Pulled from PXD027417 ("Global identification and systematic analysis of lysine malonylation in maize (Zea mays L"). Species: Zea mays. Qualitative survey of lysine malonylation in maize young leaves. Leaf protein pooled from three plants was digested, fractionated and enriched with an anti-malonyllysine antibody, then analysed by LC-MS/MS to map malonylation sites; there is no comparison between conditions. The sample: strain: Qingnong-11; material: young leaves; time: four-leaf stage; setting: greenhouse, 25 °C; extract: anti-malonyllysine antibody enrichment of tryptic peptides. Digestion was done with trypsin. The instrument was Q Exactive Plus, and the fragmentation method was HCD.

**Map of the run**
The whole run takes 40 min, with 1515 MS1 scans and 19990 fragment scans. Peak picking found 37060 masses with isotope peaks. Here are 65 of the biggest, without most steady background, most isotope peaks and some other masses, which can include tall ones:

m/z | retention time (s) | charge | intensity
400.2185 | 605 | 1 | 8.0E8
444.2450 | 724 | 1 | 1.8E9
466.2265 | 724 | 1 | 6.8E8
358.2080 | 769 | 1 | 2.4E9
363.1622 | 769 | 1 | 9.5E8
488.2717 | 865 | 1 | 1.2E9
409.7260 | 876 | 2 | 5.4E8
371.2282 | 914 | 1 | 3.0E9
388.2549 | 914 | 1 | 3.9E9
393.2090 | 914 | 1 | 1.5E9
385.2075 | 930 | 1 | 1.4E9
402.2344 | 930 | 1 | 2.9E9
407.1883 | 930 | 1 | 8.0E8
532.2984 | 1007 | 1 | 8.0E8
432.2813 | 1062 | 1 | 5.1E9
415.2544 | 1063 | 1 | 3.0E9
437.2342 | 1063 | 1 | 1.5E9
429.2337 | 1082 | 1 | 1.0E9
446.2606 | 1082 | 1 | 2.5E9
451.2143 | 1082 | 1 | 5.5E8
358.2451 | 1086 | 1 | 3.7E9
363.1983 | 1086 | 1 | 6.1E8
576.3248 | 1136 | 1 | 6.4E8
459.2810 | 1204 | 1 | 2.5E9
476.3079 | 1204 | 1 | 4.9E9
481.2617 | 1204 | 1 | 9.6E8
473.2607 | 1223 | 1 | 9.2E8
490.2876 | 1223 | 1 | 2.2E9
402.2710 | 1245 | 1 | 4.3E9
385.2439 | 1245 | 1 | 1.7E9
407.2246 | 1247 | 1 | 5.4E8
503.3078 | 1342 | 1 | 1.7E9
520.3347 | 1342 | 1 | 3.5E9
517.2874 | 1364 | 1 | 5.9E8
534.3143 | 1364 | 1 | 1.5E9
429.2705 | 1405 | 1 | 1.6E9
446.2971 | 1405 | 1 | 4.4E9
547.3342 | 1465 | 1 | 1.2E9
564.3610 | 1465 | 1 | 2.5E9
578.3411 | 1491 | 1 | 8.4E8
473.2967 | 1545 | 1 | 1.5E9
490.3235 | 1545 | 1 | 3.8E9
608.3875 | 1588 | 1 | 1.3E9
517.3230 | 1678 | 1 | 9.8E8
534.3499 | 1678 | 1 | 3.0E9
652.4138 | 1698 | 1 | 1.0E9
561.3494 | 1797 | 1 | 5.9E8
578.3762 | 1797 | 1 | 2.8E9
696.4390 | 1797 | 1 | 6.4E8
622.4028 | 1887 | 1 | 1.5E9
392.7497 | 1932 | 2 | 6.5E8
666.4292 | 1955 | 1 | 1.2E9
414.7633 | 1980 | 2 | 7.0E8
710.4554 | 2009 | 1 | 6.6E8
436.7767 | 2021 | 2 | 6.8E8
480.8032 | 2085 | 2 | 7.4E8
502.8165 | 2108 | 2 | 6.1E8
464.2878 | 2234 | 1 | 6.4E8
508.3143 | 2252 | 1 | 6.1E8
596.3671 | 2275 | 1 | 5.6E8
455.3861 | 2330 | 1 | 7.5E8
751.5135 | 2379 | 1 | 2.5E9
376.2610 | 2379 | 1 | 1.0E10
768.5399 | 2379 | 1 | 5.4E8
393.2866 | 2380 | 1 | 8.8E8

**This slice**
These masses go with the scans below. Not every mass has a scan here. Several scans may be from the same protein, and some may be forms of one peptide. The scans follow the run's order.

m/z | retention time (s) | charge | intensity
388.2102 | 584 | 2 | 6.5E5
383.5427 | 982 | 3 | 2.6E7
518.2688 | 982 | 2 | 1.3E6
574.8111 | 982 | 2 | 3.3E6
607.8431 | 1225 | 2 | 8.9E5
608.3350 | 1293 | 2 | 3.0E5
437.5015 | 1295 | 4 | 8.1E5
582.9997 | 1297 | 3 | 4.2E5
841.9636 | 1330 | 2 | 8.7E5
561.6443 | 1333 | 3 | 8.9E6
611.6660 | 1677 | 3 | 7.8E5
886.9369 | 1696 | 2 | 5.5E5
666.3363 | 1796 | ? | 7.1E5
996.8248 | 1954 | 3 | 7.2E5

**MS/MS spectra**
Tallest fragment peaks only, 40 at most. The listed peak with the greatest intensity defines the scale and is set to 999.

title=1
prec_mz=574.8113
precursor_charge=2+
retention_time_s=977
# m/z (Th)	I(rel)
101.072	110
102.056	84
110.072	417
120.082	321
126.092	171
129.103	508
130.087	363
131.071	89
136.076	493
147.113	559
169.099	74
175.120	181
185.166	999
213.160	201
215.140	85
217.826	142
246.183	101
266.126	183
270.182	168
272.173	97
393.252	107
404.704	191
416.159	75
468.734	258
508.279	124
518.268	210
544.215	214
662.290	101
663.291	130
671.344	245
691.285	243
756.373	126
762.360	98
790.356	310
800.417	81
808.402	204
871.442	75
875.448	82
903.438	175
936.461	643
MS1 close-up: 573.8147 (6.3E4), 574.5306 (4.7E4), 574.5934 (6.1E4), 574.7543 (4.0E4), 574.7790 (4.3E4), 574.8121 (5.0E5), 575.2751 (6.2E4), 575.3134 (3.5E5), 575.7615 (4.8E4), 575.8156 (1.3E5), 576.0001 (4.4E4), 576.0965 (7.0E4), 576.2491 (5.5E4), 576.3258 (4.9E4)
Peak identities:
| m/z | ion |
|---|---|
| 147.11 | y1 |
| 246.18 | y2 |
| 393.25 | y3 |
| 508.28 | y4 |
| 671.34 | y5 |
| 808.40 | y6 |
| 404.70 | y6^2+ |
| 936.46 | y8 |
| 468.73 | y8^2+ |
| 518.27 | y9^2+ |
| 213.16 | b2 |
| 270.18 | b3 |
| 756.37 | b7 |
| 903.44 | b8 |
| 129.10 | y1-18 |
| 130.09 | y1-17 |
| 185.17 | a2 |
| 875.45 | a8 |
| 266.13 | int(GAH) |
| 416.16 | int(HYD) |
| 110.07 | imm(H) |
| 120.08 | imm(F) |
| 136.08 | imm(Y) |
First choice: LVGAHYDFVK (confident)

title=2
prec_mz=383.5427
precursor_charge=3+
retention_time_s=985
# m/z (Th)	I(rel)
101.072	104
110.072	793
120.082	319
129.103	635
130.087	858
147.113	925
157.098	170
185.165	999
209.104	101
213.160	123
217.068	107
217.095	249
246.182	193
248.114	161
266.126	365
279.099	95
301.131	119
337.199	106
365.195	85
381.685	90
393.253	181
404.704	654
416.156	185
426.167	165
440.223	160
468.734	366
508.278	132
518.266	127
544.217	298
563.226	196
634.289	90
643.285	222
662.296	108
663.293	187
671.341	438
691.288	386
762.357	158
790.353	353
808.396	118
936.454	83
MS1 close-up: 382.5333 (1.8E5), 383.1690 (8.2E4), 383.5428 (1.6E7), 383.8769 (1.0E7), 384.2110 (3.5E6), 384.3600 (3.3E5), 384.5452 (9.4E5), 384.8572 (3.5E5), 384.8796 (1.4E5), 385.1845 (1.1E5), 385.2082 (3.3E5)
The same neutral mass as scan 1, at another charge and at about the same time. Shared peaks include scan 1's y3, y4, y5, y6, y6^2+, y8, y8^2+ and y9^2+.
Peak identities:
| m/z | ion |
|---|---|
| 147.11 | y1 |
| 246.18 | y2 |
| 393.25 | y3 |
| 508.28 | y4 |
| 671.34 | y5 |
| 808.40 | y6 |
| 404.70 | y6^2+ |
| 440.22 | y7^2+ |
| 936.45 | y8 |
| 468.73 | y8^2+ |
| 518.27 | y9^2+ |
| 213.16 | b2 |
| 129.10 | y1-18 |
| 130.09 | y1-17 |
| 185.17 | a2 |
| 157.10 | int(VG) |
| 209.10 | int(AH) |
| 266.13 | int(GAH) |
| 279.10 | int(YD) |
| 301.13 | int(HY) |
| 365.20 | int(VGAH) |
| 416.16 | int(HYD) |
| 426.17 | int(YDF) |
| 563.23 | int(HYDF) |
| 110.07 | imm(H) |
| 120.08 | imm(F) |
First choice: LVGAHYDFVK (confident)

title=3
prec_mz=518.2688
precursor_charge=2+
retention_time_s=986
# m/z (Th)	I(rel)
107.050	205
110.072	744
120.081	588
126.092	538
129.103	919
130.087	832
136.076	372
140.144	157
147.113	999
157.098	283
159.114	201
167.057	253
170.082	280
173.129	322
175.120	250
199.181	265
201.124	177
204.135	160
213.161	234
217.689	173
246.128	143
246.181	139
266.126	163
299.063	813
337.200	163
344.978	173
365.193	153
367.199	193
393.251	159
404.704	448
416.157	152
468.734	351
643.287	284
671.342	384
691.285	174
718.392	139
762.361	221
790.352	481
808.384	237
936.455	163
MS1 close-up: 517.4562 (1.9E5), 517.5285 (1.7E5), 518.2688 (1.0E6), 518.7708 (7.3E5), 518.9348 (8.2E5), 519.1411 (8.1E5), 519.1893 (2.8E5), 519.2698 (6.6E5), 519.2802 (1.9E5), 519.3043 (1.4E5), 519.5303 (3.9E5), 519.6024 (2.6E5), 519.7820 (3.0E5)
Compared with scan 2, the neutral mass is about 113.08 Da lighter. The two peak together, so the shorter may have broken off the longer in the ion source. Recurring here: that scan's y1, y2, y3, y5, y6^2+, y8 and y8^2+.
Peak identities:
| m/z | ion |
|---|---|
| 147.11 | y1 |
| 246.18 | y2 |
| 393.25 | y3 |
| 671.34 | y5 |
| 404.70 | y6^2+ |
| 936.46 | y8 |
| 468.73 | y8^2+ |
| 157.10 | b2 |
| 365.19 | b4 |
| 643.29 | b6 |
| 790.35 | b7 |
| 130.09 | y1-17 |
| 246.13 | y4-17^2+ |
| 129.10 | a2 |
| 337.20 | a4 |
| 762.36 | a7 |
| 266.13 | int(GAH) |
| 416.16 | int(HYD) |
| 110.07 | imm(H) |
| 120.08 | imm(F) |
| 136.08 | imm(Y) |
First choice: VGAHYDFVK (confident)

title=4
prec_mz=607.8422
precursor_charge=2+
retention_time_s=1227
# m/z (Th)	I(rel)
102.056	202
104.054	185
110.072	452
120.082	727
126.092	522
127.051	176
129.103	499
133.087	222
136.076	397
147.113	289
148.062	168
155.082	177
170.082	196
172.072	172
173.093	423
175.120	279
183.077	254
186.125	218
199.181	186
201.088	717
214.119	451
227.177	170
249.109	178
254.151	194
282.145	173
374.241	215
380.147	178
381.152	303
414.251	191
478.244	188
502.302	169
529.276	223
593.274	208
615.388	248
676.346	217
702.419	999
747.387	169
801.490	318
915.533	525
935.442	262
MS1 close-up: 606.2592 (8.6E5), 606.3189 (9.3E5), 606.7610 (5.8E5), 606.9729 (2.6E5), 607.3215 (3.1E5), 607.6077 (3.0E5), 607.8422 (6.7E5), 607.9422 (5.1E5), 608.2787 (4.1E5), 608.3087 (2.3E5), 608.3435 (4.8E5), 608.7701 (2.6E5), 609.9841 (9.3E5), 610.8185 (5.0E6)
Peak identities:
| m/z | ion |
|---|---|
| 147.11 | y1 |
| 374.24 | y3 |
| 502.30 | y4 |
| 615.39 | y5 |
| 702.42 | y6 |
| 801.49 | y7 |
| 915.53 | y8 |
| 201.09 | b2 |
| 129.10 | y1-18 |
| 183.08 | b2-18 |
| 282.15 | b3-18 |
| 102.06 | a1 |
| 173.09 | a2 |
First choice: EAVNVSLQNLK (confident)

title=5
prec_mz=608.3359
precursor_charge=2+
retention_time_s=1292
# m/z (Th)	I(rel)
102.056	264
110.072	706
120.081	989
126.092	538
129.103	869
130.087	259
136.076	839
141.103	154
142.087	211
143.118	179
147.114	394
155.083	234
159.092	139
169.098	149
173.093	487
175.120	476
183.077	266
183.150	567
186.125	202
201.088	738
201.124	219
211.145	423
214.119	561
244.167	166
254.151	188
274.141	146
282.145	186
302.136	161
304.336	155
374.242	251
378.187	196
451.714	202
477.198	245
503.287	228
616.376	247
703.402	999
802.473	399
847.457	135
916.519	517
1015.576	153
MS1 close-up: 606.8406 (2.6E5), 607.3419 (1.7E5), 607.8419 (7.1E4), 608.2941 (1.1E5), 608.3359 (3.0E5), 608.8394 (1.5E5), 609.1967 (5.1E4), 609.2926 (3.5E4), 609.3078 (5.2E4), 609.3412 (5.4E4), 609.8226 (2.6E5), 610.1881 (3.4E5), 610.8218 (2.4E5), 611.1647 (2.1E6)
Peak identities:
| m/z | ion |
|---|---|
| 147.11 | y1 |
| 374.24 | y3 |
| 503.29 | y4 |
| 616.38 | y5 |
| 703.40 | y6 |
| 802.47 | y7 |
| 916.52 | y8 |
| 1015.58 | y9 |
| 201.09 | b2 |
| 129.10 | y1-18 |
| 130.09 | y1-17 |
| 183.08 | b2-18 |
| 282.15 | b3-18 |
| 102.06 | a1 |
| 173.09 | a2 |
First choice: EAVNVSLENLK (confident)

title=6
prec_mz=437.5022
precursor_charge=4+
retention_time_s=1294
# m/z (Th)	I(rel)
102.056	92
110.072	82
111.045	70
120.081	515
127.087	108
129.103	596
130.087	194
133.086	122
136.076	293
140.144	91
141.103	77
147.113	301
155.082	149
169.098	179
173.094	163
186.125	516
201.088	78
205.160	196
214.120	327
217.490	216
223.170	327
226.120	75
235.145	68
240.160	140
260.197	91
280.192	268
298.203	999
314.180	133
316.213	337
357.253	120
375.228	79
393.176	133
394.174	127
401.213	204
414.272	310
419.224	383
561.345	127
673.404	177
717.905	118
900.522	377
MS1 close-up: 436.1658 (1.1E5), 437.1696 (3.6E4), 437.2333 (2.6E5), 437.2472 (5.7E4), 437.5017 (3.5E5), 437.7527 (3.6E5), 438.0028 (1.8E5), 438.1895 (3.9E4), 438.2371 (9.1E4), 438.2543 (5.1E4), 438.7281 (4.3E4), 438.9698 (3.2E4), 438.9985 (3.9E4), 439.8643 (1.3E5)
Peak identities:
| m/z | ion |
|---|---|
| 147.11 | y1 |
| 260.20 | y2 |
| 357.25 | y3 |
| 414.27 | y4 |
| 561.35 | y5 |
| 900.52 | y8 |
| 717.91 | y12^2+ |
| 214.12 | b2 |
| 129.10 | y1-18 |
| 130.09 | y1-17 |
| 186.13 | a2 |
| 102.06 | imm(E) |
| 120.08 | imm(F) |
| 136.08 | imm(Y) |
First choice: VNVYDKKPELFGPLK (confident)

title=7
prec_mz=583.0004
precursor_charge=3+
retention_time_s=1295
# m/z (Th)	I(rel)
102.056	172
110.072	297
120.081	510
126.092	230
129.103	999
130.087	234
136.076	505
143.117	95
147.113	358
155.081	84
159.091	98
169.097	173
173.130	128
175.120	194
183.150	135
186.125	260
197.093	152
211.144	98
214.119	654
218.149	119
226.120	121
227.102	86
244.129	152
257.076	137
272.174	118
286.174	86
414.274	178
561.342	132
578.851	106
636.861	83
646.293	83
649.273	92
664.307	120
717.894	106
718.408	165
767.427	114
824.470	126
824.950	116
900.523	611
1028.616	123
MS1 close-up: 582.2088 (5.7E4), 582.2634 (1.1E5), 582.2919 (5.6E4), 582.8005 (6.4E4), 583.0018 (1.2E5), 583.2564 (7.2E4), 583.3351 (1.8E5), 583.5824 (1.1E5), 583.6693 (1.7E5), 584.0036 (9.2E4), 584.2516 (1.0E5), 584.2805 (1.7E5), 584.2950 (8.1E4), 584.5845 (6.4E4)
Same neutral mass as scan 6, at another charge and at about the same time. The peaks in common include that scan's b2, y1, y4, y5, y8 and y12^2+.
Peak identities:
| m/z | ion |
|---|---|
| 147.11 | y1 |
| 414.27 | y4 |
| 561.34 | y5 |
| 900.52 | y8 |
| 1028.62 | y9 |
| 578.85 | y10^2+ |
| 717.89 | y12^2+ |
| 767.43 | y13^2+ |
| 824.47 | y14^2+ |
| 214.12 | b2 |
| 129.10 | y1-18 |
| 130.09 | y1-17 |
| 197.09 | b2-17 |
| 186.13 | a2 |
| 155.08 | int(GP) |
| 183.15 | int(PL-28) |
| 211.14 | int(PL) |
| 227.10 | int(PE) |
| 244.13 | int(DK) |
| 102.06 | imm(E) |
| 120.08 | imm(F) |
| 136.08 | imm(Y) |
First choice: VNVYDKKPELFGPLK (confident)

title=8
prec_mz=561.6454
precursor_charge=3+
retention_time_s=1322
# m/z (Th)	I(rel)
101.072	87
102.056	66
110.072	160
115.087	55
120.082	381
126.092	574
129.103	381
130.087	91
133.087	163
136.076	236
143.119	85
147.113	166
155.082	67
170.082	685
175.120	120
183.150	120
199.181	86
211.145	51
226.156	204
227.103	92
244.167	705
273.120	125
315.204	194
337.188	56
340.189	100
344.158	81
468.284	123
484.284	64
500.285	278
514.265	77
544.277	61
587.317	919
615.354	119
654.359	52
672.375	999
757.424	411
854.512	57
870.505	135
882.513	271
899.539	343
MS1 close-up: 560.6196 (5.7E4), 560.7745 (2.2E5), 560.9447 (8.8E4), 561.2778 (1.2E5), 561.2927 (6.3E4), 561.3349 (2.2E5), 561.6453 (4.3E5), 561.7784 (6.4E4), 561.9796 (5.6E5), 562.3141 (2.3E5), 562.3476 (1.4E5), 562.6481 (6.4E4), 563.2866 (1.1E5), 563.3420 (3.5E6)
Peak identities:
| m/z | ion |
|---|---|
| 147.11 | y1 |
| 244.17 | y2 |
| 315.20 | y3 |
| 500.29 | y5 |
| 587.32 | y6 |
| 226.16 | b2 |
| 468.28 | b4 |
| 615.35 | b5 |
| 672.38 | b6 |
| 882.51 | b8 |
| 129.10 | y1-18 |
| 130.09 | y1-17 |
| 337.19 | b3-18 |
| 654.36 | b6-18 |
| 854.51 | a8 |
| 155.08 | int(GP) |
| 183.15 | int(PL-28) |
| 211.15 | int(PL) |
| 227.10 | int(PE) |
| 273.12 | int(SGQ) |
| 340.19 | int(PEL) |
| 344.16 | int(SGQA) |
| 544.28 | int(PELFG) |
| 101.07 | imm(Q) |
| 102.06 | imm(E) |
| 120.08 | imm(F) |
First choice: KPELFGPLK[+86.0004]SGQAPK (confident)

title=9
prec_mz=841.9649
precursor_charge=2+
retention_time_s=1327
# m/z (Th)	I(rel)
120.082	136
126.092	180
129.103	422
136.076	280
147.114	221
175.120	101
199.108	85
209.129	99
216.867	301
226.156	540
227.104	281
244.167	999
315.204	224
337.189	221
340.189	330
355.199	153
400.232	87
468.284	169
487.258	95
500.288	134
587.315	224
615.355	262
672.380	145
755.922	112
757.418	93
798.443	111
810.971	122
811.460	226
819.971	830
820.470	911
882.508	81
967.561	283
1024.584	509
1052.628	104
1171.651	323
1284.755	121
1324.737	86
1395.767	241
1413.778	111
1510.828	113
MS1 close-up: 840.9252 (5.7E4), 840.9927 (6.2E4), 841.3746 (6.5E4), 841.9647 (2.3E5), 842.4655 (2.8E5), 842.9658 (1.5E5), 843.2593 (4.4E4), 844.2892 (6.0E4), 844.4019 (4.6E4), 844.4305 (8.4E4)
Same neutral mass as scan 8, at another charge and at about the same time. Recurring here: scan 8's b5, b6, b8, y1, y2, y3, y5 and y6.
Peak identities:
| m/z | ion |
|---|---|
| 147.11 | y1 |
| 244.17 | y2 |
| 315.20 | y3 |
| 500.29 | y5 |
| 587.32 | y6 |
| 226.16 | b2 |
| 355.20 | b3 |
| 468.28 | b4 |
| 615.36 | b5 |
| 672.38 | b6 |
| 882.51 | b8 |
| 129.10 | y1-18 |
| 209.13 | b2-17 |
| 337.19 | b3-18 |
| 340.19 | int(PEL) |
| 487.26 | int(PELF) |
| 120.08 | imm(F) |
First choice: KPELFGPLK[+86.0004]SGQAPK (probable)

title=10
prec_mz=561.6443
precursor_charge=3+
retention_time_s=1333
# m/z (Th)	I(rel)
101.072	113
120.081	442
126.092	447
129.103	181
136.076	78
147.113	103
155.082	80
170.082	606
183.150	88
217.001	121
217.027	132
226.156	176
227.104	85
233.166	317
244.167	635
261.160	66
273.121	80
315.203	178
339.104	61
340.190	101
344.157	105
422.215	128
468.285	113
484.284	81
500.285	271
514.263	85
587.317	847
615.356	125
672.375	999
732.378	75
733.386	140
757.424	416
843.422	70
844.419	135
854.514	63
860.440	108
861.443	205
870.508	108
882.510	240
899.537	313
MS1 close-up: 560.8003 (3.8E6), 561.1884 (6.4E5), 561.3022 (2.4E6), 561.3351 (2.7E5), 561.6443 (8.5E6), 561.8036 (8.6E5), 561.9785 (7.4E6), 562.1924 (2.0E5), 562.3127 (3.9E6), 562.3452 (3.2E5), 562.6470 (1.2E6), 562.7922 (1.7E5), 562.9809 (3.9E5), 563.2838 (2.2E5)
Same precursor as scan 8 and at about the same time. Shared peaks include scan 8's b5, b6, b8, y1, y2, y3, y5 and y6.
Peak identities:
| m/z | ion |
|---|---|
| 147.11 | y1 |
| 244.17 | y2 |
| 315.20 | y3 |
| 500.29 | y5 |
| 587.32 | y6 |
| 226.16 | b2 |
| 468.29 | b4 |
| 615.36 | b5 |
| 672.38 | b6 |
| 882.51 | b8 |
| 129.10 | y1-18 |
| 854.51 | a8 |
| 155.08 | int(GP) |
| 227.10 | int(PE) |
| 233.17 | int(LF-28) |
| 261.16 | int(LF) |
| 273.12 | int(SGQ) |
| 340.19 | int(PEL) |
| 344.16 | int(SGQA) |
| 101.07 | imm(Q) |
| 120.08 | imm(F) |
First choice: KPELFGPLK[+86.0004]SGQAPK (confident)

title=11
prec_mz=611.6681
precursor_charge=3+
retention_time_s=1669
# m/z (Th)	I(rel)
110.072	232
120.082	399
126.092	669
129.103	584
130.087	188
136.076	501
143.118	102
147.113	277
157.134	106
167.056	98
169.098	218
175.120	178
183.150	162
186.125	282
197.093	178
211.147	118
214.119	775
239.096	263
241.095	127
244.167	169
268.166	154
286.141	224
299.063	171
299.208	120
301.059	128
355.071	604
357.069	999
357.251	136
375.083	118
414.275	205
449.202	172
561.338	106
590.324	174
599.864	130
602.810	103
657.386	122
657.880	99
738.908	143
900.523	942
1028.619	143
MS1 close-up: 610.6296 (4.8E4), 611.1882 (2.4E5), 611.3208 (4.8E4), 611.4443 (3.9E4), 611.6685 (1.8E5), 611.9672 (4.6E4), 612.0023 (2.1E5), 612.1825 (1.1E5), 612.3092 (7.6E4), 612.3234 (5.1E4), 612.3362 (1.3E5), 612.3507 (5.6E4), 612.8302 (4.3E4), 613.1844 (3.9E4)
Against scan 6, this peptide measures about 86.00 Da heavier. Shared peaks include scan 6's b2, y1, y3, y4, y5 and y8.
Peak identities:
| m/z | ion |
|---|---|
| 147.11 | y1 |
| 357.25 | y3 |
| 414.28 | y4 |
| 561.34 | y5 |
| 900.52 | y8 |
| 1028.62 | y9 |
| 214.12 | b2 |
| 129.10 | y1-18 |
| 130.09 | y1-17 |
| 197.09 | b2-17 |
| 186.13 | a2 |
| 183.15 | int(PL-28) |
| 211.15 | int(PL) |
| 268.17 | int(GPL) |
| 120.08 | imm(F) |
| 136.08 | imm(Y) |
First choice: VNVYDK[+86.0004]KPELFGPLK (probable); alternatively VNVYDKK[+86.0004]PELFGPLK (unlikely)
The site of the modification is ambiguous.

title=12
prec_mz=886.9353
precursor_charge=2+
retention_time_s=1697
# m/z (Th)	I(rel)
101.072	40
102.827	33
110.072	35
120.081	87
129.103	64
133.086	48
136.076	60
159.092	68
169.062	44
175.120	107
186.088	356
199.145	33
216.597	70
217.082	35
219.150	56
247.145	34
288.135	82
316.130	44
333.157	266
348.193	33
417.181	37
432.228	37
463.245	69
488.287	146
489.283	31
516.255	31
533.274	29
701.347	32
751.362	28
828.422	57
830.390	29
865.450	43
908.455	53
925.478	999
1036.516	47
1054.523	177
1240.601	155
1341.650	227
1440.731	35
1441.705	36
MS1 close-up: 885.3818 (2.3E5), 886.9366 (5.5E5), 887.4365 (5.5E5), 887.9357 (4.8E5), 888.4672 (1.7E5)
Peak identities:
| m/z | ion |
|---|---|
| 175.12 | y1 |
| 488.29 | y4 |
| 828.42 | y7 |
| 925.48 | y8 |
| 463.25 | y8^2+ |
| 1054.52 | y9 |
| 1240.60 | y10 |
| 1341.65 | y11 |
| 1440.73 | y12 |
| 186.09 | b2 |
| 333.16 | b3 |
| 432.23 | b4 |
| 533.27 | b5 |
| 908.46 | y8-17 |
| 1036.52 | y9-18 |
| 169.06 | b2-17 |
| 316.13 | b3-17 |
| 701.35 | b6-18 |
| 830.39 | b7-18 |
| 219.15 | int(FV-28) |
| 247.15 | int(FV) |
| 288.14 | int(TW) |
| 348.19 | int(FVT) |
| 417.18 | int(TWE) |
| 516.26 | int(VTWE) |
| 101.07 | imm(Q) |
| 120.08 | imm(F) |
| 159.09 | imm(W) |
| 489.28 | y4 M+1 |
First choice: GQFVTWEPPQDAIER (confident)

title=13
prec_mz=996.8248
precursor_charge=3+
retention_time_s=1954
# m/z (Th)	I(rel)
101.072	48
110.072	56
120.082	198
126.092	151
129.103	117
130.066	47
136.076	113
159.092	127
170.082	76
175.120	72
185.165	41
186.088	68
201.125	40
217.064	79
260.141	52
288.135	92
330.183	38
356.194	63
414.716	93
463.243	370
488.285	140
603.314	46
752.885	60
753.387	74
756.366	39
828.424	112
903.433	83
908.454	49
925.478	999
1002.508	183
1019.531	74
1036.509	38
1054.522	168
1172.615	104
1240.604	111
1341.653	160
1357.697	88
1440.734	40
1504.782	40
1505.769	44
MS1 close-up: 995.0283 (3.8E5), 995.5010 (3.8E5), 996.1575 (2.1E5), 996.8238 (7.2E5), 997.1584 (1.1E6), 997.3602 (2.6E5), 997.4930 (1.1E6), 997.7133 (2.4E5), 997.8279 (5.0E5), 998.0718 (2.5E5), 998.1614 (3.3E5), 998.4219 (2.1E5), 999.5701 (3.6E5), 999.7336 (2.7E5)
Relative to scan 12, the neutral mass is about 1215.60 Da heavier. Recurring here: scan 12's y1, y4, y7, y8, y8^2+, y9, y10 and y11.
Peak identities:
| m/z | ion |
|---|---|
| 175.12 | y1 |
| 488.29 | y4 |
| 603.31 | y5 |
| 828.42 | y7 |
| 414.72 | y7^2+ |
| 925.48 | y8 |
| 463.24 | y8^2+ |
| 1054.52 | y9 |
| 1240.60 | y10 |
| 1341.65 | y11 |
| 756.37 | b7 |
| 903.43 | b8 |
| 1002.51 | b9 |
| 908.45 | y8-17 |
| 1036.51 | y9-18 |
| 185.17 | a2 |
| 186.09 | int(GQ) |
| 201.13 | int(VT) |
| 260.14 | int(TW-28) |
| 288.14 | int(TW) |
| 101.07 | imm(Q) |
| 110.07 | imm(H) |
| 120.08 | imm(F) |
| 136.08 | imm(Y) |
| 159.09 | imm(W) |
First choice: LVGAHYDFVK[+86.0004]GQFVTWEPPQDAIER (confident)

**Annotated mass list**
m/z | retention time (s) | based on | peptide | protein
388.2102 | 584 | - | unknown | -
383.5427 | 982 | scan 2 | LVGAHYDFVK | carbonic anhydrase (A0A8J8Y8T1)
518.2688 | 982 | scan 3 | VGAHYDFVK | carbonic anhydrase (A0A8J8Y8T1)
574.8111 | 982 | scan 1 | LVGAHYDFVK | carbonic anhydrase (A0A8J8Y8T1)
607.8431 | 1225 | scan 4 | EAVNVSLQNLK | carbonic anhydrase (A0A8J8Y8T1)
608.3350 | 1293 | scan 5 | EAVNVSLENLK | carbonic anhydrase (A0A8J8Y8T1)
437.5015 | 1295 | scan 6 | VNVYDKKPELFGPLK | carbonic anhydrase (A0A8J8Y8T1)
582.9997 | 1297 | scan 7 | VNVYDKKPELFGPLK | carbonic anhydrase (A0A8J8Y8T1)
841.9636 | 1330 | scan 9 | KPELFGPLK[+86.0004]SGQAPK | carbonic anhydrase (A0A8J8Y8T1)
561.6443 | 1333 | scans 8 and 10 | KPELFGPLK[+86.0004]SGQAPK | carbonic anhydrase (A0A8J8Y8T1)
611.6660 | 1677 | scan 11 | VNVYDK[+86.0004]KPELFGPLK (site uncertain) | carbonic anhydrase (A0A8J8Y8T1)
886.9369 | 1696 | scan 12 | GQFVTWEPPQDAIER | carbonic anhydrase (A0A8J8Y8T1)
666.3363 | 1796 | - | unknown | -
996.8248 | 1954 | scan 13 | LVGAHYDFVK[+86.0004]GQFVTWEPPQDAIER | carbonic anhydrase (A0A8J8Y8T1)

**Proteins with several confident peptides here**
- Scans 1, 2, 3, 4, 5, 6, 7, 8, 9, 10, 11, 12 and 13: 8 peptides of carbonic anhydrase (CAHC_0, A0A8J8Y8T1). These scans cover residues 207-217, 233-257, 267-287 and 409-419 of its 452 residues.